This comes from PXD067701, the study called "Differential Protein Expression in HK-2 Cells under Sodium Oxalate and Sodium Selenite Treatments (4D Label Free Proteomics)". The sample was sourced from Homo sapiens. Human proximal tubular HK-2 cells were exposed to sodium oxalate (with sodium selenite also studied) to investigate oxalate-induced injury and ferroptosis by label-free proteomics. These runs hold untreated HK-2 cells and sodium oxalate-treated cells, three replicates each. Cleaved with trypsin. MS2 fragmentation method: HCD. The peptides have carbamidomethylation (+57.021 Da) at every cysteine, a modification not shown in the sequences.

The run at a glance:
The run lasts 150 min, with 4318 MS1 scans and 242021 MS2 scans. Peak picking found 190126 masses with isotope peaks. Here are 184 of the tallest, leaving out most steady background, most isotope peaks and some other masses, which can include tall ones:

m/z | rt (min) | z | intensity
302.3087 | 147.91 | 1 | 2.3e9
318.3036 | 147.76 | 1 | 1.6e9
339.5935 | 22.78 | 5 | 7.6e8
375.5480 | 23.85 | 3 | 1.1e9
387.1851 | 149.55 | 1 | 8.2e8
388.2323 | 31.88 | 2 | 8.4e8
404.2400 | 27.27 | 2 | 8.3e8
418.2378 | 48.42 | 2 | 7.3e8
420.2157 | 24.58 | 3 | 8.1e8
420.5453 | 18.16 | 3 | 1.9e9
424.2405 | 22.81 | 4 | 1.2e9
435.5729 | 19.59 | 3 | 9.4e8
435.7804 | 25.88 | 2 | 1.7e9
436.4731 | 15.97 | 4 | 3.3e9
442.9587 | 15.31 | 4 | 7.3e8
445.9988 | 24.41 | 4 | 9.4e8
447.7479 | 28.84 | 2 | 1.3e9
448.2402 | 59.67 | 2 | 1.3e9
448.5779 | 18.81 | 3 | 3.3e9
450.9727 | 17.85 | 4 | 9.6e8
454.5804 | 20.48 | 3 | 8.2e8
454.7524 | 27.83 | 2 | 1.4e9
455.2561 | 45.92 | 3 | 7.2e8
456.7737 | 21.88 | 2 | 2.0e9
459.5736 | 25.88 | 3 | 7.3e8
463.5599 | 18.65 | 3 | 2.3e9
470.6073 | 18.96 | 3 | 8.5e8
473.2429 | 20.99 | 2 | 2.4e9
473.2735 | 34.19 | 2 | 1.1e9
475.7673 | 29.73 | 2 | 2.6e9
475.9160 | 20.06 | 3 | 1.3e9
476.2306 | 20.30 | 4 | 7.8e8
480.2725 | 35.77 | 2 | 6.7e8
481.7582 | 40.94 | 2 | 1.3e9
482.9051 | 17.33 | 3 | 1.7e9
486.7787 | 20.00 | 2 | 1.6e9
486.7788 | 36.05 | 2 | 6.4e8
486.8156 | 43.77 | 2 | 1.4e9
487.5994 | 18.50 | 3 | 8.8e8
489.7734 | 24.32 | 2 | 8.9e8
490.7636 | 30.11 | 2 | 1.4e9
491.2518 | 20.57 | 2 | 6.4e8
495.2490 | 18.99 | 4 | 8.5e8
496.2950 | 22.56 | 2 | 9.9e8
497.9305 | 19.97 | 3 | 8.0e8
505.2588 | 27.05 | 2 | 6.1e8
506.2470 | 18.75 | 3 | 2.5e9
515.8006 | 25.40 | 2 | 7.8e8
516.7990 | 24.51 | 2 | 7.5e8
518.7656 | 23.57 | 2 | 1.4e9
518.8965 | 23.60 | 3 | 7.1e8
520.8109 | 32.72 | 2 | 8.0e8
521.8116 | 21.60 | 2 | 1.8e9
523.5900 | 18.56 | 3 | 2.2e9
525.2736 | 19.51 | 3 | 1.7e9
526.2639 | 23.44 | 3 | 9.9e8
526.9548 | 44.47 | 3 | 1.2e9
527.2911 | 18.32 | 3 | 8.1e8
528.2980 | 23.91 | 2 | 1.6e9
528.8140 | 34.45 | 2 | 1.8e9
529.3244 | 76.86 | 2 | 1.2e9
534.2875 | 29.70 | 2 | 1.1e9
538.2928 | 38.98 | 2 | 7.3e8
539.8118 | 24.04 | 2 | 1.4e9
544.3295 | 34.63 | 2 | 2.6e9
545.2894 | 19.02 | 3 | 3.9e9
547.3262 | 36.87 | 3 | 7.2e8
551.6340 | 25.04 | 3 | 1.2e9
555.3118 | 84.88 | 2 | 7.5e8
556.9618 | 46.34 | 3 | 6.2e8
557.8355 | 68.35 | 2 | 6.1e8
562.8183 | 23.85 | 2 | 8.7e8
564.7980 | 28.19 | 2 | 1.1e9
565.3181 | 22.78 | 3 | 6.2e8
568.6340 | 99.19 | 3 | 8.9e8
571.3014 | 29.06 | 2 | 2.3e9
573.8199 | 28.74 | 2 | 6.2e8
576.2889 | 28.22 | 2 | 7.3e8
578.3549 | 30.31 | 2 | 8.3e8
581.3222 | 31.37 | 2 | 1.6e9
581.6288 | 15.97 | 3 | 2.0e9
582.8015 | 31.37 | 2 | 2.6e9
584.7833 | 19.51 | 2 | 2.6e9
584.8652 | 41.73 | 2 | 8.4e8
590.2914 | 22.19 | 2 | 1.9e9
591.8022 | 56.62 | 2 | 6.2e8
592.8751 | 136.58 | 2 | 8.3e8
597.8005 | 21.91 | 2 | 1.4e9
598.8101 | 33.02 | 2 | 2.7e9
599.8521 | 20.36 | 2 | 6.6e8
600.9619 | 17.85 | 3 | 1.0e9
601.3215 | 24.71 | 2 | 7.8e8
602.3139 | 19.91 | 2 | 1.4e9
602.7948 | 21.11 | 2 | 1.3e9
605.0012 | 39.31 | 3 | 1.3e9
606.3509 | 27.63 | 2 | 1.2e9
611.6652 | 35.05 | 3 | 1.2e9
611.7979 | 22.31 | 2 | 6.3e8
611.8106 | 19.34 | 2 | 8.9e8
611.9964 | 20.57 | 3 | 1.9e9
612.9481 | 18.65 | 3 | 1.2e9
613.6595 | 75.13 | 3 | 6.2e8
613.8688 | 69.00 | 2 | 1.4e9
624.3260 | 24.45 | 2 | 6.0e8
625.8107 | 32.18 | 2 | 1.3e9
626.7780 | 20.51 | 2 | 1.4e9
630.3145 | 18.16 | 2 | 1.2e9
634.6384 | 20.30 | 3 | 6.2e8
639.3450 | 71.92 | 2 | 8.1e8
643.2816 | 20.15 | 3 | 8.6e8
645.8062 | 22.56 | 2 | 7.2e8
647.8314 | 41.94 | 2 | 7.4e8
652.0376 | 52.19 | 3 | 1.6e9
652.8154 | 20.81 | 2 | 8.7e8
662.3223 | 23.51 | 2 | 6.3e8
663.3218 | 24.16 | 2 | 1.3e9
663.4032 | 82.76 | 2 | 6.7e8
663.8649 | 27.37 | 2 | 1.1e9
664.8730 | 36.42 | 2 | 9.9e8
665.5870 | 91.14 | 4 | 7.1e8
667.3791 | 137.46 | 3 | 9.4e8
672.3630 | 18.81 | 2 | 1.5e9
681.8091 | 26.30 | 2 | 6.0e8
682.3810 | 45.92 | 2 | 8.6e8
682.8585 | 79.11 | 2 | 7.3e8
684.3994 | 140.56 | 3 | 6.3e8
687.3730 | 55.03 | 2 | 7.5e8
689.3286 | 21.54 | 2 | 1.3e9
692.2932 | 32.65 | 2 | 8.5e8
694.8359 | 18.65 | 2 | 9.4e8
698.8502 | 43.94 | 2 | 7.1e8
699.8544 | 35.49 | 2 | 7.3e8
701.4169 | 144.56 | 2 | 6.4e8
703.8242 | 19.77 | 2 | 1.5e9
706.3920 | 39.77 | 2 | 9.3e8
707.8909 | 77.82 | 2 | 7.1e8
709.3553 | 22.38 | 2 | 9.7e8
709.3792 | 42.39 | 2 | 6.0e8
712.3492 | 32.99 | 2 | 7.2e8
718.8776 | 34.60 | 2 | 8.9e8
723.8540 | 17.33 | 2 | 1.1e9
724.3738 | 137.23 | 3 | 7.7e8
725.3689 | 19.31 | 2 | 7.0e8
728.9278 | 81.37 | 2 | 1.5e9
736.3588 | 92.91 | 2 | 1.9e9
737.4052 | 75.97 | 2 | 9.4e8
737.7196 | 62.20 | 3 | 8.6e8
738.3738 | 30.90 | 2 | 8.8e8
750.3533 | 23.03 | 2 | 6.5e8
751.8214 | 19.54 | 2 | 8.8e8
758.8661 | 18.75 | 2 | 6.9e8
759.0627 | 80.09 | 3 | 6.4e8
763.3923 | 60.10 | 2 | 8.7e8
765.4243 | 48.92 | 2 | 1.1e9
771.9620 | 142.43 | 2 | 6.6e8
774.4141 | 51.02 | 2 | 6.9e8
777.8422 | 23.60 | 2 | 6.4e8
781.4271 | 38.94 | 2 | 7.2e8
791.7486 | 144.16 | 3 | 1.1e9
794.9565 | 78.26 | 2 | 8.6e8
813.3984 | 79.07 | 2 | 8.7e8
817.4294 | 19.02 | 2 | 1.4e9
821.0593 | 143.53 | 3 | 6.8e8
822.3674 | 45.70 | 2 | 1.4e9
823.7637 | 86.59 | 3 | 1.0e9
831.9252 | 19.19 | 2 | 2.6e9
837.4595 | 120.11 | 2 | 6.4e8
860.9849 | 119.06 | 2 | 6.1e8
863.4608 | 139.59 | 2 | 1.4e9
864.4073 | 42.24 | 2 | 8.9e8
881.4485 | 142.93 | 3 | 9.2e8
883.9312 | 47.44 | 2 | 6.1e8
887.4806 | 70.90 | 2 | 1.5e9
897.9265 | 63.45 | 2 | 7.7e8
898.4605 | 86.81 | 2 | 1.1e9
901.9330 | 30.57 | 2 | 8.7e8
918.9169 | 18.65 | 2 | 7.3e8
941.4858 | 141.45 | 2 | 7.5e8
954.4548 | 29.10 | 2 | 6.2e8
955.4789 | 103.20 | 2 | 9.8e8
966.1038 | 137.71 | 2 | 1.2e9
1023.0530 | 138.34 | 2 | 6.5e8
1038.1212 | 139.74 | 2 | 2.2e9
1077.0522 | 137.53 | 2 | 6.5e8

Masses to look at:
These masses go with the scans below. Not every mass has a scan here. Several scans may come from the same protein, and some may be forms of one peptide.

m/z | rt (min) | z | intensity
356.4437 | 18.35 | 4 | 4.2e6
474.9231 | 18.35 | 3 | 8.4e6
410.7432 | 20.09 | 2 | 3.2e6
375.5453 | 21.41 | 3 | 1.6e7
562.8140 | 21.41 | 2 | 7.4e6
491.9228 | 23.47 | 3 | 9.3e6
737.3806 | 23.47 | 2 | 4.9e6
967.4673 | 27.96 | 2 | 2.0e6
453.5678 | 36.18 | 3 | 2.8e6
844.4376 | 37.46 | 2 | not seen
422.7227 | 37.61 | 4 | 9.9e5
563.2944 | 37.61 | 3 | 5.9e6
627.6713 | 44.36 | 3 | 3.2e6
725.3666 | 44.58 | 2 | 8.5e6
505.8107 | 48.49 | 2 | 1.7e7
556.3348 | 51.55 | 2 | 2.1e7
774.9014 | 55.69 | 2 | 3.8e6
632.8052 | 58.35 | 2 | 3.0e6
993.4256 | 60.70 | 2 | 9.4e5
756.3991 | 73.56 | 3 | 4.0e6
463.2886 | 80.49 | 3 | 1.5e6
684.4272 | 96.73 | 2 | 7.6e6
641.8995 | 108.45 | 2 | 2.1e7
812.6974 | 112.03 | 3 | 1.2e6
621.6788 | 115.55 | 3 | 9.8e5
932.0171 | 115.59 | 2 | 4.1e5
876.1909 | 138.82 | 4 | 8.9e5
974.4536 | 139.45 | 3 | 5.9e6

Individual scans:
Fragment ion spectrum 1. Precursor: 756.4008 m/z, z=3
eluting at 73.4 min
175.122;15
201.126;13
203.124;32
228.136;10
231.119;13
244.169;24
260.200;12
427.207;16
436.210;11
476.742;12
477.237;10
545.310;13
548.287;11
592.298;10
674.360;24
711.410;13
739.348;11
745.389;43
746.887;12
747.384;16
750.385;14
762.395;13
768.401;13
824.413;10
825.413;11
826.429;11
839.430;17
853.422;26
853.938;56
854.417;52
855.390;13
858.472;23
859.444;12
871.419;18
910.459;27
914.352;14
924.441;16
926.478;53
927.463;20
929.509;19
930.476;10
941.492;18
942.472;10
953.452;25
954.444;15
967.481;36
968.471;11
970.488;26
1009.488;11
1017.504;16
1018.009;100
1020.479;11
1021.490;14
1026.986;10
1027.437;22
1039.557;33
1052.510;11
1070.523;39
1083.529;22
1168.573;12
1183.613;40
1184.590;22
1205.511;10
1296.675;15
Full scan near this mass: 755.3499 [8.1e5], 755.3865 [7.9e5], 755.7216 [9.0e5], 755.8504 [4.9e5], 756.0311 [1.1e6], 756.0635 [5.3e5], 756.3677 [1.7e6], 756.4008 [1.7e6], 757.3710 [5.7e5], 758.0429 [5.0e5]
Fragment annotation:
ion	m/z
b15++	750.385
y6	768.401
y7	839.430
y8	926.478
y9	1039.557
b20-NH3++	1052.510
y10	1168.573
Plausible peptides: {"LQSVKSLGGNDELSATFLEMK": 0.55, "something else": 0.45}
Source protein: E3 SUMO-protein ligase RanBP2 (RANBP2, P49792), if the peptide is right

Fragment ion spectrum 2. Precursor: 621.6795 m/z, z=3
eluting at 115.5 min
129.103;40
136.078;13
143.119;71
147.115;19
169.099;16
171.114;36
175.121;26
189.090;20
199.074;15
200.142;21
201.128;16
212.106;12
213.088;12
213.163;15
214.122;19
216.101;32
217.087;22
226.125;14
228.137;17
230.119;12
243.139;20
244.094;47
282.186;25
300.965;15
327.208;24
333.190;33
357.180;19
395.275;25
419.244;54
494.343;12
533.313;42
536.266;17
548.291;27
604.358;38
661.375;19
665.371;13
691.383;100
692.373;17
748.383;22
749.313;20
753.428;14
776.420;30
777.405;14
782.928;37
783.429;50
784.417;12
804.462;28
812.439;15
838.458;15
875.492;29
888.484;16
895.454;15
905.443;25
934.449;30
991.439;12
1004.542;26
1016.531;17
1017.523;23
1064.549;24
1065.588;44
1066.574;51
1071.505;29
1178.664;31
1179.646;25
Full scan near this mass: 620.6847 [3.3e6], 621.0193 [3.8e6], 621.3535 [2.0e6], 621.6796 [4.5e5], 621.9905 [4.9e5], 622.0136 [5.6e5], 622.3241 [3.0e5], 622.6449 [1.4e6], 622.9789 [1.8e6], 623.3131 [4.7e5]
Fragment annotation:
ion	m/z
y1-H2O	129.103
a2	143.119
y1	147.115
b2	171.114
y8++	536.266
y4	548.291
y6	748.383
y13++	782.928
y13++ 13C	783.429
y14-NH3++	838.458
y7	934.449
y8	1071.505
Plausible peptides: {"GLQPALLVHWAECLQK": 0.85, "something else": 0.15}
Source protein: E3 SUMO-protein ligase RanBP2 (RANBP2, P49792)

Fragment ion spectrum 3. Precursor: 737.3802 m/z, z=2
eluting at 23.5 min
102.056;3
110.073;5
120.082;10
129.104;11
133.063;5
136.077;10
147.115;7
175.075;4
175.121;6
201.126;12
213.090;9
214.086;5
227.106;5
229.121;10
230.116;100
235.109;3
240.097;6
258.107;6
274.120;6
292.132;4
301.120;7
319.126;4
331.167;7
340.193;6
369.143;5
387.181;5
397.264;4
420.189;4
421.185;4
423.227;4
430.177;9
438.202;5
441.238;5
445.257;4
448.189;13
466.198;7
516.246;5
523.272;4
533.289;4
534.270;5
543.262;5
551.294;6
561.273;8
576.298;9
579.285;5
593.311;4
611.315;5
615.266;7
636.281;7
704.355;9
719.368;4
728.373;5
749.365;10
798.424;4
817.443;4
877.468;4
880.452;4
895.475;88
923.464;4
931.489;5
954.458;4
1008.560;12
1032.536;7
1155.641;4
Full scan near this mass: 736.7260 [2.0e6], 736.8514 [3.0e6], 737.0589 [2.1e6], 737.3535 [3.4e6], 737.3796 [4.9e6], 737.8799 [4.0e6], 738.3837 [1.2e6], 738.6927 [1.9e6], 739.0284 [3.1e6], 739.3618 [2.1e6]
Fragment annotation:
ion	m/z
Imm-E	102.056
Imm-H	110.073
Imm-F	120.082
y1-H2O	129.104
y1	147.115
b2	175.075
b3-H2O	214.086
internal GSF-H2O	274.120
internal GSF	292.132
b4-H2O	301.120
b4	319.126
y3	397.264
a5	438.202
b5-H2O	448.189
b5	466.198
b6-H2O	561.273
b6	579.285
internal PSANEH	636.281
prec-H2O++	728.373
y7	798.424
y8-H2O	877.468
y8	895.475
y9	1008.560
y10	1155.641
Plausible peptides: {"SSGSFLPSANEHLK": 0.90}
Source protein: Glutaredoxin-3 (GLRX3, O76003)

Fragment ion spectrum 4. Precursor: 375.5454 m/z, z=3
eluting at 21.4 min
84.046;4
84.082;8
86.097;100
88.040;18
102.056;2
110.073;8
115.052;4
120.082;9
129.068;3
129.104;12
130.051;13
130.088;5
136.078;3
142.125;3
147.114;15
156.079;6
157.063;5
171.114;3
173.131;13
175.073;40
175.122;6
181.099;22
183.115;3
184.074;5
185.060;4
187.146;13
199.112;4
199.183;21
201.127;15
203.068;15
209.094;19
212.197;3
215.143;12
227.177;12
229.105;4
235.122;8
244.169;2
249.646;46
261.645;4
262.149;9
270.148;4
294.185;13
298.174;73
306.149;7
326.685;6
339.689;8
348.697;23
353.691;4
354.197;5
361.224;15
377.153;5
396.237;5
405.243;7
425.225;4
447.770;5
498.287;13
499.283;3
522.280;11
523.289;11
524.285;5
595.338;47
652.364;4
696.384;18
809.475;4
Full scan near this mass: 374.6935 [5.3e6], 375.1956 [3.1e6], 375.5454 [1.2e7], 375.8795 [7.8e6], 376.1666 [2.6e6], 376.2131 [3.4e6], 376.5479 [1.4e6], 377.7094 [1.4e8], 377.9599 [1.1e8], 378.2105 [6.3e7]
Fragment annotation:
ion	m/z
Imm-L/I	86.097
a1	88.040
Imm-H	110.073
internal SL-CO	173.131
a2	175.073
y1	175.122
internal SL-H2O	183.115
b2-H2O	185.060
internal IT-CO	187.146
internal LI-CO	199.183
internal SL	201.127
b2	203.068
internal IT	215.143
internal LI	227.177
internal PH	235.122
y4++	249.646
y2	262.149
y5++	298.174
y6-H2O++	339.689
y6++	348.697
y3	361.224
y7-H2O++	396.237
y7++	405.243
y4	498.287
y5	595.338
y6	696.384
y7	809.475
Plausible peptides: {"DSLITPHVSR": 0.99}
Source protein: E3 SUMO-protein ligase RanBP2 (RANBP2, P49792) (or a close relative)

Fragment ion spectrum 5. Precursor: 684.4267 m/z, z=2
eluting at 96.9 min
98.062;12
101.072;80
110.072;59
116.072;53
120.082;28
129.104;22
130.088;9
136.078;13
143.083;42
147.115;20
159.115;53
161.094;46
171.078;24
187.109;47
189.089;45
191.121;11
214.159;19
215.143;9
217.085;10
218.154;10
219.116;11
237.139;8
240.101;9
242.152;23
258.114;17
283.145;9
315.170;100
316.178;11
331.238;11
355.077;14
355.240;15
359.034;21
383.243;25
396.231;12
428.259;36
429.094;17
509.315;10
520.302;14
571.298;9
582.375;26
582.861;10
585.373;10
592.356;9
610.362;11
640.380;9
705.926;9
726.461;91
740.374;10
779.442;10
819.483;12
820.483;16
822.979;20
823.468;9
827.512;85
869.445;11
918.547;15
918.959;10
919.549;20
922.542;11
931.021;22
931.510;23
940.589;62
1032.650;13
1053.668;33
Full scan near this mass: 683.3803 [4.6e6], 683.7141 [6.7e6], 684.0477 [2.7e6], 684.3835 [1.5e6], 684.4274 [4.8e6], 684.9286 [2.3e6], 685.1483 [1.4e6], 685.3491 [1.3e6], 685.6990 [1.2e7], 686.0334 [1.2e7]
Fragment annotation:
ion	m/z
Imm-Q	101.072
y1-H2O	129.104
y1-NH3	130.088
y1	147.115
a2	159.115
b2	187.109
y2	218.154
internal PAN	283.145
b3	315.170
y3	331.238
internal QLL	355.240
internal PANL	396.231
b4	428.259
internal PANLL	509.315
y11-H2O++	582.375
y11-NH3++	582.861
y7	726.461
y8	827.512
y9	940.589
y10	1053.668
Plausible peptides: {"SVQLLTPANLLAK": 0.99}
Source protein: RuvB-like 1 (RUVBL1, Q9Y265)

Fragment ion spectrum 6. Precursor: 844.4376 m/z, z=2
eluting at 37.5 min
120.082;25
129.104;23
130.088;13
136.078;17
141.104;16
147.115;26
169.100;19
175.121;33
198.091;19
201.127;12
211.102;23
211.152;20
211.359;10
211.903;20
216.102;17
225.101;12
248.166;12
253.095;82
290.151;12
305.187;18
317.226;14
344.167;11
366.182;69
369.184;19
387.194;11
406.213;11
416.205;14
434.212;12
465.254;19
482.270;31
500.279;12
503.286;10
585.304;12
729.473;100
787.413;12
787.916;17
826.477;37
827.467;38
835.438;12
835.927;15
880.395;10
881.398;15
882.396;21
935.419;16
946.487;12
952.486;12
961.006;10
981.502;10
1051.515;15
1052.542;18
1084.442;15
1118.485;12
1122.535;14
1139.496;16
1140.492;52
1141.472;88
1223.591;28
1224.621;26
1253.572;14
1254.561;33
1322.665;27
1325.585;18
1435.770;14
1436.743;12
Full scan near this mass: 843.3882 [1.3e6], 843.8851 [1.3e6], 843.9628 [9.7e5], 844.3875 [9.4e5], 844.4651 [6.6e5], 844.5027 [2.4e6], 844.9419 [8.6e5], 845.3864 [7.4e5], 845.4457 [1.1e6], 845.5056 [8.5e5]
Fragment annotation:
ion	m/z
Imm-F	120.082
y1-H2O	129.104
y1-NH3	130.088
Imm-Y	136.078
y1	147.115
a2	225.101
y2	248.166
b2	253.095
b3	366.182
b4	465.254
prec-H2O++	835.438
prec-NH3++	835.927
b9	1051.515
y10	1223.591
y11	1322.665
y12	1435.770
Plausible peptides: {"DHLVTAYNHLFETK": 0.90}
Source protein: Peptidyl-prolyl cis-trans isomerase FKBP3 (FKBP3, Q00688)

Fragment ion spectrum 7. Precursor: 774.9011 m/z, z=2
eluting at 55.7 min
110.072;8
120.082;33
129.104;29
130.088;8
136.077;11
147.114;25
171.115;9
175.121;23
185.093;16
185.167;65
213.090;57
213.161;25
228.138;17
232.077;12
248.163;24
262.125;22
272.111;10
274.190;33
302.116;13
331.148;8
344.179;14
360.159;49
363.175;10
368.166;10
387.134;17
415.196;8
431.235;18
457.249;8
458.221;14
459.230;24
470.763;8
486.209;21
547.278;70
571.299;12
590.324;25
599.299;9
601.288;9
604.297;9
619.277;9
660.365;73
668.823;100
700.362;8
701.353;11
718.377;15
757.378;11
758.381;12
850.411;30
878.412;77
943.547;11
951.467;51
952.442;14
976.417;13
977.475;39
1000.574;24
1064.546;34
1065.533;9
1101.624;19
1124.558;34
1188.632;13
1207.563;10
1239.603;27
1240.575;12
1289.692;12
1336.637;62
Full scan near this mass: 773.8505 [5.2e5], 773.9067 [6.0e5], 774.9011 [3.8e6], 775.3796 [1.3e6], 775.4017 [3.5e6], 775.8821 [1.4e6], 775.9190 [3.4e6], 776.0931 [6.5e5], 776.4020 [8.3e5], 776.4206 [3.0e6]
Fragment annotation:
ion	m/z
Imm-F	120.082
y1-H2O	129.104
y1-NH3	130.088
y1	147.114
a2	185.167
b2	213.161
y2	248.163
internal PDF	360.159
internal PDFV	459.230
y6	590.324
y12++	668.823
y7-H2O	700.362
y7-NH3	701.353
y7	718.377
y8	878.412
y9	977.475
y10	1124.558
y11	1239.603
y12	1336.637
Plausible peptides: {"VIPDFVCQGGDITK": 0.99}
Source protein: E3 SUMO-protein ligase RanBP2 (RANBP2, P49792)

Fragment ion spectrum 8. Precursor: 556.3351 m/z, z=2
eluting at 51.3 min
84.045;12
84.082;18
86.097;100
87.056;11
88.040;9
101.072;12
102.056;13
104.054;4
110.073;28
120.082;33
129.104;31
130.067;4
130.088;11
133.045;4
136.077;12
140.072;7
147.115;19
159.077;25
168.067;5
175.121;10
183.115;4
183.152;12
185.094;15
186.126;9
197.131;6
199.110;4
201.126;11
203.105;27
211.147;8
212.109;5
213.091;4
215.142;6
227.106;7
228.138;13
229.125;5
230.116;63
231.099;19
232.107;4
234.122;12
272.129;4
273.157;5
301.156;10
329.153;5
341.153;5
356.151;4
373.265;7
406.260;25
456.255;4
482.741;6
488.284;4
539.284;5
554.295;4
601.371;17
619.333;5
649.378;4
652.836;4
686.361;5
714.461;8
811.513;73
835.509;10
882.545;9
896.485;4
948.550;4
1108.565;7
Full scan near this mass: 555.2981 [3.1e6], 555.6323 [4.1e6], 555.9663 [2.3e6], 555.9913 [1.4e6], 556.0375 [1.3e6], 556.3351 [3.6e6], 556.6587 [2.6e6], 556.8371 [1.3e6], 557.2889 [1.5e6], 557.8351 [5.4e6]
Fragment annotation:
ion	m/z
Imm-L/I	86.097
Imm-D	88.040
b2	159.077
y1	175.121
internal PI-CO	183.152
internal PI	211.147
b3-H2O	212.109
b3	230.116
a4	273.157
b4	301.156
y3	373.265
y7++	406.260
y4	488.284
y5	601.371
y6	714.461
y7	811.513
y8	882.545
Plausible peptides: {"TGAAPIIDVVR": 0.99}
Source protein: Large ribosomal subunit protein uL15 (RPL27A, P46776)

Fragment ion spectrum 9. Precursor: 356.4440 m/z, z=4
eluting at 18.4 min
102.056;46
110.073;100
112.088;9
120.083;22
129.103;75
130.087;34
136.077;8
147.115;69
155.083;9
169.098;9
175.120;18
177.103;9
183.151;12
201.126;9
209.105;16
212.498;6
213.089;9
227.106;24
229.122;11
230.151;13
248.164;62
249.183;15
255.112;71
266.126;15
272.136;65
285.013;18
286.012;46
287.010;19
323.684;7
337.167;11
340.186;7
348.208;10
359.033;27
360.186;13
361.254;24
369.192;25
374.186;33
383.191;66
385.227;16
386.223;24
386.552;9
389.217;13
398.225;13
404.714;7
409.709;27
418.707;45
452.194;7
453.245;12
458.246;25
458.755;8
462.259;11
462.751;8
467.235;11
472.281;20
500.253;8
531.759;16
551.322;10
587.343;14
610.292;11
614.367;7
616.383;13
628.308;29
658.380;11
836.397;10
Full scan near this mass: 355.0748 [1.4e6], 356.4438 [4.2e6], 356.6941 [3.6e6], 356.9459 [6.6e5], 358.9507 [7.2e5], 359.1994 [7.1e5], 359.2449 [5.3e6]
Fragment annotation:
ion	m/z
Imm-E	102.056
Imm-H	110.073
Imm-R-NH3	112.088
y1-H2O	129.103
y1-NH3	130.087
y1	147.115
internal AP	169.098
internal LD-CO	201.126
internal AH	209.105
internal PE	227.106
internal LD	229.122
y2-H2O	230.151
y2	248.164
b2-NH3	255.112
internal GAH	266.126
b2	272.136
internal GAHA	337.167
y3	361.254
b7-H2O++	374.186
b7++	383.191
b3	385.227
y7-H2O++	389.217
y7++	398.225
b8-H2O++	409.709
b8++	418.707
y9-H2O++	453.245
y9++	462.259
b9++	467.235
y4-H2O	472.281
b4	500.253
b10++	531.759
y5	587.343
b6-H2O	610.292
b6	628.308
y6	658.380
b8	836.397
Plausible peptides: {"DRLDGAHAPELTK": 0.99}
Source protein: Glutaredoxin-3 (GLRX3, O76003)

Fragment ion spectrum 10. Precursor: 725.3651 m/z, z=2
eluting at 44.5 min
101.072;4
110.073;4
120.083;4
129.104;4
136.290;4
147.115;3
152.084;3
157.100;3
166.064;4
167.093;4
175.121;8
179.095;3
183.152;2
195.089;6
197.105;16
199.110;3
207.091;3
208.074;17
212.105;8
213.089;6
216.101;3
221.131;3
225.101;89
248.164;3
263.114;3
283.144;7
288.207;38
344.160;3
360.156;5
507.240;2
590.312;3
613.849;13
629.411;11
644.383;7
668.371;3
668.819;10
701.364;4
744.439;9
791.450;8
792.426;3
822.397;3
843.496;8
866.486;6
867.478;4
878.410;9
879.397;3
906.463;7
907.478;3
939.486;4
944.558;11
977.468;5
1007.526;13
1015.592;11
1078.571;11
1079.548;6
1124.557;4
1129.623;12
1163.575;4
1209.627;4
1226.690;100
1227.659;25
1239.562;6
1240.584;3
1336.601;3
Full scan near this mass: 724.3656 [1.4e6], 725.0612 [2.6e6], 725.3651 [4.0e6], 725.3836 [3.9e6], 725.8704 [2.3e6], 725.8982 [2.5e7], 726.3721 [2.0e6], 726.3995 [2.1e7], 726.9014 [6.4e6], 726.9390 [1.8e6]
Against scan 7, this peptide measures about 99.07 Da lighter. The peaks in common include scan 7's y1, y2, y6, y8, y9, y10 and y12++.
Fragment annotation:
ion	m/z
Imm-Q	101.072
Imm-F	120.083
y1-H2O	129.104
y1	147.115
a2	183.152
y2	248.164
y6	590.312
y12++	668.819
y7-NH3	701.364
y8	878.410
y9	977.468
y10	1124.557
y11	1239.562
y12	1336.601
Plausible peptides: {"IPDFVCQGGDITK": 0.90}
Source protein: E3 SUMO-protein ligase RanBP2 (RANBP2, P49792)

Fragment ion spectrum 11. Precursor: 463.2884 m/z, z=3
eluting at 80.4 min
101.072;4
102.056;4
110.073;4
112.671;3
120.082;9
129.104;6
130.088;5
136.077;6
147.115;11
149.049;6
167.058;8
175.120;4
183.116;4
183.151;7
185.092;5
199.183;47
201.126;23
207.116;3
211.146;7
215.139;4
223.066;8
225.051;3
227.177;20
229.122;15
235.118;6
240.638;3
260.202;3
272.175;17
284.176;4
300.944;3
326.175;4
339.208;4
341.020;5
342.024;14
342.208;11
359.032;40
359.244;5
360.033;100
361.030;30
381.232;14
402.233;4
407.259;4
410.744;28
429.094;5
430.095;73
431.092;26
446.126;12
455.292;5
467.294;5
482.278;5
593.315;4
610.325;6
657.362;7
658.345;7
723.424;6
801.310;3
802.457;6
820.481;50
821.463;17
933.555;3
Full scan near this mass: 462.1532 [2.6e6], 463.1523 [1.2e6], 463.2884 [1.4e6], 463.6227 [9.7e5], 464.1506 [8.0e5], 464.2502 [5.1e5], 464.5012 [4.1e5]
Fragment annotation:
ion	m/z
Imm-Q	101.072
Imm-H	110.073
y1-H2O	129.104
y1-NH3	130.088
y1	147.115
a2	199.183
b2	227.177
y2	284.176
internal DIP	326.175
internal PLQ	339.208
internal LLD	342.208
y3	381.232
y7-NH3++	402.233
y7++	410.744
b4	455.292
y4	482.278
y5-NH3	593.315
y6	723.424
y7-H2O	802.457
y7	820.481
y8	933.555
Plausible peptides: {"LLLDIPLQTPHK": 0.99}
Source protein: E3 SUMO-protein ligase RanBP2 (RANBP2, P49792) (or a close relative)

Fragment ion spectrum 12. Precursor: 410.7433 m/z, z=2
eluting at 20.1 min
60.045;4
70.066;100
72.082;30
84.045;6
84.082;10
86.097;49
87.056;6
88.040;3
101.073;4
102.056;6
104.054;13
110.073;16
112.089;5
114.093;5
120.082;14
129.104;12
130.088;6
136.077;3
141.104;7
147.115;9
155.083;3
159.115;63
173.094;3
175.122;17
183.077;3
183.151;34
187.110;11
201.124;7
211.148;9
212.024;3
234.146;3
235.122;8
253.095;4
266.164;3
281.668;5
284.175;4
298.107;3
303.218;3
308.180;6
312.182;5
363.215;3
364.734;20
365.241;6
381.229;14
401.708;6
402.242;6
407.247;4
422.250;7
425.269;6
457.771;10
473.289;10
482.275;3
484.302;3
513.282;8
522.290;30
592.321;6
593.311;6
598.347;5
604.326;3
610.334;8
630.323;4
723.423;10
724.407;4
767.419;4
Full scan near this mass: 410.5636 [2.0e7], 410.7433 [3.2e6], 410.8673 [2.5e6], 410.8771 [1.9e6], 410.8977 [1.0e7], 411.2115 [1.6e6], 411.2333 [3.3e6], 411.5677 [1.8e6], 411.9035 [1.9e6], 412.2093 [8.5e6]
Against scan 11, the neutral mass is about 567.37 Da lighter. Shared peaks include scan 11's y1, y2, y3, y4 and y6.
Fragment annotation:
ion	m/z
Imm-P	70.066
Imm-Q-NH3	84.045
Imm-K-NH3	84.082
Imm-L/I	86.097
Imm-Q	101.073
Imm-H	110.073
y1-H2O	129.104
y1-NH3	130.088
y1	147.115
a2	183.151
b2	211.148
y2-H2O	266.164
y2	284.175
y3-H2O	363.215
y3	381.229
b4-H2O	422.250
y4	482.275
y5-H2O	592.321
y5-NH3	593.311
y5	610.334
y6	723.423
Plausible peptides: {"PLQTPHK": 0.95}
Source protein: E3 SUMO-protein ligase RanBP2 (RANBP2, P49792) (or a close relative)

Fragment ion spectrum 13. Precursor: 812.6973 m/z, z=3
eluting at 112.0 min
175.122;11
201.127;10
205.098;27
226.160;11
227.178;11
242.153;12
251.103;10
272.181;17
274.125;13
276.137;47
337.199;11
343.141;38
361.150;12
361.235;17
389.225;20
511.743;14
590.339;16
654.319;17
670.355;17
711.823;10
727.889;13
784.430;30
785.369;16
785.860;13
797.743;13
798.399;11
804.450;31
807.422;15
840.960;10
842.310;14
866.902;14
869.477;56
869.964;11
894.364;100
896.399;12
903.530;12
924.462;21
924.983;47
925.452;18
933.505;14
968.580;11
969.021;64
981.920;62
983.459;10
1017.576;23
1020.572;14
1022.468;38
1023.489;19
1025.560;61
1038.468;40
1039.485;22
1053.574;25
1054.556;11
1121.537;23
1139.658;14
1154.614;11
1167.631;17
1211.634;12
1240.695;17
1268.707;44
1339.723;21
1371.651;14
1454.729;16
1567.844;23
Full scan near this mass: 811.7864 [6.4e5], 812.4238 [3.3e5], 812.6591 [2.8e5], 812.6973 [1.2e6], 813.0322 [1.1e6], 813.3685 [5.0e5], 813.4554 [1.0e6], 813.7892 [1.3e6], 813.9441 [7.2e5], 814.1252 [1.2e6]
Fragment annotation:
ion	m/z
y1	175.122
b3-H2O	343.141
b3	361.150
y8++	511.743
y10++	654.319
y11++	711.823
y12++	785.369
y13++	866.902
y7	894.364
y15++	981.920
y8	1022.468
y16++	1038.468
y9	1121.537
Plausible peptides: {"SSWIDDYFDWVKPQSSCCR": 0.90}
Source protein: NPC intracellular cholesterol transporter 1 (NPC1, O15118)

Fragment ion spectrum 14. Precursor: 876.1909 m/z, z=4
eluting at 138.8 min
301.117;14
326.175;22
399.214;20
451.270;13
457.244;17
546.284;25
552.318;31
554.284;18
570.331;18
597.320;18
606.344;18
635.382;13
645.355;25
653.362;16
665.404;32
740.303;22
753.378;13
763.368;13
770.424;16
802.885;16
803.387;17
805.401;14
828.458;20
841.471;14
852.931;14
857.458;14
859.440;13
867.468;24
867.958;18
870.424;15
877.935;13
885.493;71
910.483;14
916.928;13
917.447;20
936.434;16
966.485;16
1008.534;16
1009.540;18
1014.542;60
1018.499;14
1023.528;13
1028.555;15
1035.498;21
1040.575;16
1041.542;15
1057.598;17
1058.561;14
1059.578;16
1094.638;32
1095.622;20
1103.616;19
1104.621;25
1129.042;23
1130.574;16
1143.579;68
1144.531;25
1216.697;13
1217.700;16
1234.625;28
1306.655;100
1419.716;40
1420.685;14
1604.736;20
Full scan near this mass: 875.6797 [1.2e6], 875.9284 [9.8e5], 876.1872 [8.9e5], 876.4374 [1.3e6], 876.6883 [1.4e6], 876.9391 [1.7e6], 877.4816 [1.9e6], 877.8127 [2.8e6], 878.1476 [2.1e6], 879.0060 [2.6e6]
Fragment annotation:
ion	m/z
b3	301.117
y3	399.214
y4	546.284
y5	645.355
b6	740.303
y14++	802.885
y14++ 13C	803.387
y16++	916.928
b8	936.434
y17++	966.485
b9	1035.498
y20++	1129.042
y14	1604.736
Plausible peptides: {"DGQYFEPVVPLPDLVEVSSGEENEQVVFSHR": 0.85, "something else": 0.15}
Source protein: E3 SUMO-protein ligase RanBP2 (RANBP2, P49792) (or a close relative)

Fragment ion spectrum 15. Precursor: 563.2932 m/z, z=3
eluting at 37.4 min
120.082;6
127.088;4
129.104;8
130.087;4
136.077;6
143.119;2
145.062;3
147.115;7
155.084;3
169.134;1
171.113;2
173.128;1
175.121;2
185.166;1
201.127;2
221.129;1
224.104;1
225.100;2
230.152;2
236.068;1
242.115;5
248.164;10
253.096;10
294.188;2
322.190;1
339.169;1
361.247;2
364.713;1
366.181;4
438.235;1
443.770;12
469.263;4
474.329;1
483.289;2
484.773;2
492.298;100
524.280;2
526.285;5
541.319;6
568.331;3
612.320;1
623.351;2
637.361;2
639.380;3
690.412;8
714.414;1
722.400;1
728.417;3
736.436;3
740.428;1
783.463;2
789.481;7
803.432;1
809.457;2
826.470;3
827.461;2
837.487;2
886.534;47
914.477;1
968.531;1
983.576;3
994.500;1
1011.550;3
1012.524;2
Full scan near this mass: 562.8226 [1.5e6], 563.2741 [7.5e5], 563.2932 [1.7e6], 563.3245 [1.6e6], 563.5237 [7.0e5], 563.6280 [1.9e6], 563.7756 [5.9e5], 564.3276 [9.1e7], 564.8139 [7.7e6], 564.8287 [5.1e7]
Same neutral mass as scan 6, in a different charge state and at about the same time. Shared peaks include that scan's b2, b3, y1 and y2.
Fragment annotation:
ion	m/z
Imm-F	120.082
y1-H2O	129.104
y1-NH3	130.087
Imm-Y	136.077
y1	147.115
a2	225.100
y2-H2O	230.152
y2	248.164
b2	253.096
b3	366.181
y4	524.280
y10++	612.320
y5	637.361
Plausible peptides: {"DHLVTAYNHLFETK": 0.90}
Source protein: Peptidyl-prolyl cis-trans isomerase FKBP3 (FKBP3, Q00688)

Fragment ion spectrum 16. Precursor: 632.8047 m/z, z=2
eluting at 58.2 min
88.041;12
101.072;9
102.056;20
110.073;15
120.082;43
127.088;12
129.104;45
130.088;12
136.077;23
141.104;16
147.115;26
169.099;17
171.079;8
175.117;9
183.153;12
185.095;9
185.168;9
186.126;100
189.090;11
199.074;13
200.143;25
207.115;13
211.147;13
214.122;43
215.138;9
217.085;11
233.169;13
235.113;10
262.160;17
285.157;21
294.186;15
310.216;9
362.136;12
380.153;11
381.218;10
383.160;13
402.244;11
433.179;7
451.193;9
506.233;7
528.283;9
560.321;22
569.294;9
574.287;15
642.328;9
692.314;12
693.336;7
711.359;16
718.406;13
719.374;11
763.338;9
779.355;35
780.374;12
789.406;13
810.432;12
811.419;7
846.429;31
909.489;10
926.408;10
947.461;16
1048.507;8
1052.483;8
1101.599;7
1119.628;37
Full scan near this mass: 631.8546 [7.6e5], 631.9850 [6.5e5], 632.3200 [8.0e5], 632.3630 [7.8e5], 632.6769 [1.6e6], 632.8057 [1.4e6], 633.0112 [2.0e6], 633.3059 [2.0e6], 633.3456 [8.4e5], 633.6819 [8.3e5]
Fragment annotation:
ion	m/z
a1	102.056
Imm-F	120.082
y1-H2O	129.104
y1-NH3	130.088
y1	147.115
a2	189.090
b2-H2O	199.074
b2	217.085
y2	294.186
y3	381.218
y4	528.283
y5	642.328
y6	789.406
y7	846.429
y8	947.461
y9	1048.507
Plausible peptides: {"ESTTGFNFSFK": 0.99}
Source protein: E3 SUMO-protein ligase RanBP2 (RANBP2, P49792) (or a close relative)

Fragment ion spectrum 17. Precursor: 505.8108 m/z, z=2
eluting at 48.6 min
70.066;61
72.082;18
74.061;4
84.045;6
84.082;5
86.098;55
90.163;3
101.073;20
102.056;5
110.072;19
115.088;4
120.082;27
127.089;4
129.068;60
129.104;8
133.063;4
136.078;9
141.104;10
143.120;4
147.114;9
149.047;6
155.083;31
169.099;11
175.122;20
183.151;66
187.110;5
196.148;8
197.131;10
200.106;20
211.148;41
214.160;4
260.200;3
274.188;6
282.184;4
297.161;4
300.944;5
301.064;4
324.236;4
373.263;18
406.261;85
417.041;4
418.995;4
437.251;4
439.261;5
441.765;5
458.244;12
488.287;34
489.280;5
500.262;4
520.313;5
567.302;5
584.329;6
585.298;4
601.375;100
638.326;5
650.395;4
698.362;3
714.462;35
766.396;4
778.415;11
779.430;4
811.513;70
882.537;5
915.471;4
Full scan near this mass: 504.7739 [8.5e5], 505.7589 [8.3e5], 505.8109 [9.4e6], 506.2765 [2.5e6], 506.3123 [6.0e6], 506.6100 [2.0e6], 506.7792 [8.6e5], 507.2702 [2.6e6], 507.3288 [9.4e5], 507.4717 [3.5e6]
Relative to scan 8, the neutral mass is about 101.05 Da lighter. Shared peaks include scan 8's y1, y3, y4, y5, y6, y7 and y7++. Shifted by that mass: scan 8's b3 to 129.068 (b2 here), b4 to 200.106 (b3 here).
Fragment annotation:
ion	m/z
Imm-P	70.066
Imm-V	72.082
Imm-L/I	86.098
a2	101.073
b2	129.068
internal AP-CO	141.104
internal AP	169.099
y1	175.122
internal PI-CO	183.151
b3	200.106
internal PI	211.148
y2	274.188
internal API	282.184
b4	297.161
y3	373.263
y7++	406.261
internal PIID	439.261
y4	488.287
y5	601.375
y6	714.462
y7	811.513
Plausible peptides: {"GAAPIIDVVR": 0.99}
Source protein: Large ribosomal subunit protein uL15 (RPL27A, P46776)

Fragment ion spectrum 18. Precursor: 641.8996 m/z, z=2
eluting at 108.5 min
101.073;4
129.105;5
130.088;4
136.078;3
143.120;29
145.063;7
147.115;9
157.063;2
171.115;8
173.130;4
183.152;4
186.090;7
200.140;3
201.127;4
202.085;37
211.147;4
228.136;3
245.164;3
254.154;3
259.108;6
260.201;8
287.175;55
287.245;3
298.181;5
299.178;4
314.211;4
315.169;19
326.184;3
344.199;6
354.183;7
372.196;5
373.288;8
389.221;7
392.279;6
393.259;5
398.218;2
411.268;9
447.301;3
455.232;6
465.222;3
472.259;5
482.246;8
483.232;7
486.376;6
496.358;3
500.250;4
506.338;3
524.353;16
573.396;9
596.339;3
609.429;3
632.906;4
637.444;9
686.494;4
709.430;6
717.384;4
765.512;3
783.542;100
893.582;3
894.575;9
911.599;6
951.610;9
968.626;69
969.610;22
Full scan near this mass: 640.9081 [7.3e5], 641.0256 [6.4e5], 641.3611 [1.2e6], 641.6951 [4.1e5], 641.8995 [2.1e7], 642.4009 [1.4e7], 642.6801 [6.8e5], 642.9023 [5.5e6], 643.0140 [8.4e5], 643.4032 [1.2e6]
Fragment annotation:
ion	m/z
Imm-Q	101.073
y1-H2O	129.105
y1-NH3	130.088
y1	147.115
b2	202.085
y2	260.201
a3	287.175
b3	315.169
y8	968.626
Plausible peptides: {"NSLEKILPQLK": 0.75, "something else": 0.25}
Source protein: Interferon-induced protein with tetratricopeptide repeats 3 (IFIT3, O14879), if the peptide is right

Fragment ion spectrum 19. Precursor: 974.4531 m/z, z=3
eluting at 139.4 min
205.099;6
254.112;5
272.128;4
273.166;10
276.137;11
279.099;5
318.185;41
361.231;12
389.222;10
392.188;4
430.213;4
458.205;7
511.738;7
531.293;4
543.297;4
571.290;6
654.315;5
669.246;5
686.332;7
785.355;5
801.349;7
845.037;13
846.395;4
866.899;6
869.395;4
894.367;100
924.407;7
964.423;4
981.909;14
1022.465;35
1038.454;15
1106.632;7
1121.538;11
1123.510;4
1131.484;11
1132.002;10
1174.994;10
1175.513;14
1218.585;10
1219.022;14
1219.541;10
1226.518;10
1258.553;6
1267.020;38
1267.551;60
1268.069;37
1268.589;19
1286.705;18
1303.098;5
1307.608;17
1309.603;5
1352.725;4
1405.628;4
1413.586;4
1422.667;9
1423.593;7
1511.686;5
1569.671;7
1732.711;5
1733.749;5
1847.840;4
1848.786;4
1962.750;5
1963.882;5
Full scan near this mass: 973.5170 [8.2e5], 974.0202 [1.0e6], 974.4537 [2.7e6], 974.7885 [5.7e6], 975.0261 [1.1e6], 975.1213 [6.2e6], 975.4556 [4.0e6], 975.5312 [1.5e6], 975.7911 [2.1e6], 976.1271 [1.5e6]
Relative to scan 13, this peptide measures about 485.27 Da heavier. Recurring here: that scan's y8, y8++, y9, y10++, y12++, y13++, y15++ and y16++.
Fragment annotation:
ion	m/z
internal GF	205.099
internal PSS	272.128
internal GFA	276.137
internal DY	279.099
b3	318.185
b4	389.222
internal PSSW	458.205
y8++	511.738
internal PSSWI	571.290
y10++	654.315
y5	669.246
y12++	785.355
y13++	866.899
y7	894.367
y14++	924.407
y15++	981.909
y8	1022.465
y16++	1038.454
y9	1121.538
y17++	1131.484
y18++	1174.994
y20-NH3++	1258.553
y10	1307.608
y11-NH3	1405.628
y11	1422.667
y12	1569.671
y14	1847.840
Plausible peptides: {"IGFAPSSWIDDYFDWVKPQSSCCR": 0.99}
Source protein: NPC intracellular cholesterol transporter 1 (NPC1, O15118)

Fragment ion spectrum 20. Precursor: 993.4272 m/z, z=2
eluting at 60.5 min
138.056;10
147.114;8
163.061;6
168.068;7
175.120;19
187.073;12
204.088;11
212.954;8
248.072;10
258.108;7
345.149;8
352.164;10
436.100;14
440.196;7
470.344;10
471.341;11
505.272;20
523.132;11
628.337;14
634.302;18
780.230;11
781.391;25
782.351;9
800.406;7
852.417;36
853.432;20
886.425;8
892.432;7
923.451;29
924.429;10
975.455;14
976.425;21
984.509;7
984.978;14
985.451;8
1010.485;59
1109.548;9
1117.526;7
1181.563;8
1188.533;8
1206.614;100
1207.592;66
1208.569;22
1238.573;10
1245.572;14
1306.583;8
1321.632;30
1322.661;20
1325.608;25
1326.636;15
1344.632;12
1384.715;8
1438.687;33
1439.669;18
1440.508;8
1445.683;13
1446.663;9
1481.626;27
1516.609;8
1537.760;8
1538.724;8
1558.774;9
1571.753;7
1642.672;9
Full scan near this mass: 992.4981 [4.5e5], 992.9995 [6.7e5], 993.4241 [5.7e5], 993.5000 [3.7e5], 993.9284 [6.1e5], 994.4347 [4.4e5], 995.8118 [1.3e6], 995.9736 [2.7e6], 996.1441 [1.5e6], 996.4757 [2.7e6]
Fragment annotation:
ion	m/z
y1	175.120
b2	187.073
b3	258.108
b4	345.149
internal CCD	436.100
internal SCCD	523.132
y5	634.302
b7	780.230
y7	852.417
y8	923.451
y9	1010.485
y10	1109.548
y11	1206.614
y12	1321.632
Plausible peptides: {"GEASCCDPVSAAFEGCLR": 0.99}
Source protein: NPC intracellular cholesterol transporter 1 (NPC1, O15118)

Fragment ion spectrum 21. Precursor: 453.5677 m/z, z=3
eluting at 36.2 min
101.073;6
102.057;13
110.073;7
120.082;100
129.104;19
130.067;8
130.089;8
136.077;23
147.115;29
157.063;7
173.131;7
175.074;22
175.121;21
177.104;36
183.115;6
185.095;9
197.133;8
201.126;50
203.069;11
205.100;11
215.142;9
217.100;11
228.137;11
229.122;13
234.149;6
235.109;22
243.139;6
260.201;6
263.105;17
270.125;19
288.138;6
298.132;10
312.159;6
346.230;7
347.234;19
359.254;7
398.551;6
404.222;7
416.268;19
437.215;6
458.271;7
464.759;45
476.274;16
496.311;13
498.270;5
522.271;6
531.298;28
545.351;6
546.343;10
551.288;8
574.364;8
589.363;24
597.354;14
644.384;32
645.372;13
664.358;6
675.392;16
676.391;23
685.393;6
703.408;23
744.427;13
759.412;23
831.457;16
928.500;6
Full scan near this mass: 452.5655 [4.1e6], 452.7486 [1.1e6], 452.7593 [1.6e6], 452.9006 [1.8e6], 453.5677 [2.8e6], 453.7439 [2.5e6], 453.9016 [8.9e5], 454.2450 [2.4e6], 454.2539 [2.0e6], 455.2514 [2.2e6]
Fragment annotation:
ion	m/z
Imm-H	110.073
Imm-F	120.082
a2	175.074
y1	175.121
b2	203.069
y8++	464.759
y4	496.311
y9++	522.271
y5	597.354
y6	744.427
y7	831.457
y8	928.500
Plausible peptides: {"DSLDPSFTHALR": 0.99}
Source protein: KH domain-containing, RNA-binding, signal transduction-associated protein 3 (KHDRBS3, O75525)

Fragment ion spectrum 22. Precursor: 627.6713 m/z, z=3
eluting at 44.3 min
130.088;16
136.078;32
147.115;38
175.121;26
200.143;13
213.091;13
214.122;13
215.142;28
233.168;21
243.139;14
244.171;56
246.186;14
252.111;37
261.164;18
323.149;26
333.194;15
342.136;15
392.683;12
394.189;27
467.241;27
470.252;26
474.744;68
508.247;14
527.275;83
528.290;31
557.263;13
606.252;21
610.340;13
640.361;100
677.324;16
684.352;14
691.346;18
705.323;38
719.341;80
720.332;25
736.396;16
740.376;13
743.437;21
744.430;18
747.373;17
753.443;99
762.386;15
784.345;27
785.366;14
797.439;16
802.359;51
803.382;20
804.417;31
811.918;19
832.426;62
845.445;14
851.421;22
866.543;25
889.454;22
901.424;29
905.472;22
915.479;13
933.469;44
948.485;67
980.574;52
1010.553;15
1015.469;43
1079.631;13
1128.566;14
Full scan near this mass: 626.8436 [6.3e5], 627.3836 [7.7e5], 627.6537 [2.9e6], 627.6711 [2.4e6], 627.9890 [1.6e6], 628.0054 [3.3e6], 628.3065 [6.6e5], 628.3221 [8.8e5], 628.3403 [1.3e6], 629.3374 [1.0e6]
Fragment annotation:
ion	m/z
Imm-Y	136.078
y1	175.121
b3	252.111
b4	323.149
y3	333.194
b5	394.189
y4	470.252
y5	527.275
y6	640.361
y7	753.443
b9-H2O	784.345
b9	802.359
b10	901.424
y9	980.574
b11	1015.469
y10	1079.631
b12	1128.566
Plausible peptides: {"GGHAAYSSAVNILLGHGTR": 0.99}
Source protein: NPC intracellular cholesterol transporter 1 (NPC1, O15118)

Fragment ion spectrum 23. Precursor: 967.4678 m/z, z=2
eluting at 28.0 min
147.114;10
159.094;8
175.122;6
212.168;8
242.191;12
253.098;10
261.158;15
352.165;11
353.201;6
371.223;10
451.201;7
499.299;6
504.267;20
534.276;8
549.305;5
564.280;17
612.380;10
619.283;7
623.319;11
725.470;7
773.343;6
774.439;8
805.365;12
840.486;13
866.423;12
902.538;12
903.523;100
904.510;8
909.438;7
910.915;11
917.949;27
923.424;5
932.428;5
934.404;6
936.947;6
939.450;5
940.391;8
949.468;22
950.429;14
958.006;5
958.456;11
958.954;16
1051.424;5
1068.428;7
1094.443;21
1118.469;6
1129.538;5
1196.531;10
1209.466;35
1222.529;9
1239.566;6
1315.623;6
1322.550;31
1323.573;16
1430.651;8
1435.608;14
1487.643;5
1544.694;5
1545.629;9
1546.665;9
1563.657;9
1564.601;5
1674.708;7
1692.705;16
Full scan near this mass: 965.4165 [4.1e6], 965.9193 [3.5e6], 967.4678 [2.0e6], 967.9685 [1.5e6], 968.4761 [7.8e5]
Fragment annotation:
ion	m/z
y1	147.114
Imm-W	159.094
b2	242.191
y2	261.158
b3	371.223
b5	612.380
y5	619.283
y13-H2O++	773.343
b7	840.486
y15++	910.915
y8	934.404
prec-H2O++	958.456
prec-NH3++	958.954
b9	1129.538
y10	1209.466
b11	1315.623
y11	1322.550
b12	1430.651
y12	1435.608
b13	1487.643
y13-NH3	1546.665
y13	1563.657
y14-H2O	1674.708
y14	1692.705
Plausible peptides: {"LKEQLLDCEGEDGWNK": 0.99}
Source protein: E3 SUMO-protein ligase RanBP2 (RANBP2, P49792) (or a close relative)

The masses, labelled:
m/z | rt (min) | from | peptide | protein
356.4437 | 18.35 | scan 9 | DRLDGAHAPELTK | GLRX3
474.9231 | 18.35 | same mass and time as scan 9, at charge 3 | DRLDGAHAPELTK | GLRX3
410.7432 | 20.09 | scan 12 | PLQTPHK | RANBP2 (or a close relative)
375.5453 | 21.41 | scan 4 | DSLITPHVSR | RANBP2 (or a close relative)
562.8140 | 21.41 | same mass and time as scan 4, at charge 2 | DSLITPHVSR | RANBP2 (or a close relative)
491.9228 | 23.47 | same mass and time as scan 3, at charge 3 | SSGSFLPSANEHLK | GLRX3
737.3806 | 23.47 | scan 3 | SSGSFLPSANEHLK | GLRX3
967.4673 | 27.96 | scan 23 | LKEQLLDCEGEDGWNK | RANBP2 (or a close relative)
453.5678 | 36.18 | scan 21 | DSLDPSFTHALR | KHDRBS3
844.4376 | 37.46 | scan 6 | DHLVTAYNHLFETK | FKBP3
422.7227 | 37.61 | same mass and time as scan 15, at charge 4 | DHLVTAYNHLFETK | FKBP3
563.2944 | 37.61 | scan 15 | DHLVTAYNHLFETK | FKBP3
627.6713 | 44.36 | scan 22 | GGHAAYSSAVNILLGHGTR | NPC1
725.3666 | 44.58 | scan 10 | IPDFVCQGGDITK | RANBP2
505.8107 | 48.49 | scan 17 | GAAPIIDVVR | RPL27A
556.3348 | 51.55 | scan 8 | TGAAPIIDVVR | RPL27A
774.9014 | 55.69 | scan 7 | VIPDFVCQGGDITK | RANBP2
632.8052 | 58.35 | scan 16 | ESTTGFNFSFK | RANBP2 (or a close relative)
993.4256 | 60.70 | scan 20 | GEASCCDPVSAAFEGCLR | NPC1
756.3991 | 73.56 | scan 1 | LQSVKSLGGNDELSATFLEMK (uncertain) | RANBP2, if the peptide is right
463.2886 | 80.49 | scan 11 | LLLDIPLQTPHK | RANBP2 (or a close relative)
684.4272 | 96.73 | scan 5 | SVQLLTPANLLAK | RUVBL1
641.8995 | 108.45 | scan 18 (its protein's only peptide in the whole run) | NSLEKILPQLK (uncertain) | IFIT3, if the peptide is right (rests on one peptide)
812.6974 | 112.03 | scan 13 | SSWIDDYFDWVKPQSSCCR | NPC1
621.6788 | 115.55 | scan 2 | GLQPALLVHWAECLQK | RANBP2
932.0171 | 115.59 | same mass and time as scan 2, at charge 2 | GLQPALLVHWAECLQK | RANBP2
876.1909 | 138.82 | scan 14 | DGQYFEPVVPLPDLVEVSSGEENEQVVFSHR | RANBP2 (or a close relative)
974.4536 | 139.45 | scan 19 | IGFAPSSWIDDYFDWVKPQSSCCR | NPC1

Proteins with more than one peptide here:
- Scans 2, 4, 7, 10, 11, 12, 14, 16 and 23: 9 peptides of E3 SUMO-protein ligase RanBP2 (RANBP2, P49792). These scans cover residues 134-149, 569-584, 2145-2156, 2262-2272, 2306-2336, 2446-2455 and 3116-3129 of its 3224 residues. 6 of the peptides could also come from a close relative. Scan 1 may belong here too.
- Scans 3 and 9: 2 peptides of Glutaredoxin-3 (GLRX3, O76003). These scans cover residues 98-110 and 117-130 of its 335 residues.
- Scans 8 and 17: 2 peptides of Large ribosomal subunit protein uL15 (RPL27A, P46776). These scans cover residues 95-105 of its 148 residues.
- Scans 13, 19, 20 and 22: 4 peptides of NPC intracellular cholesterol transporter 1 (NPC1, O15118). These scans cover residues 319-336, 935-958 and 1014-1032 of its 1278 residues.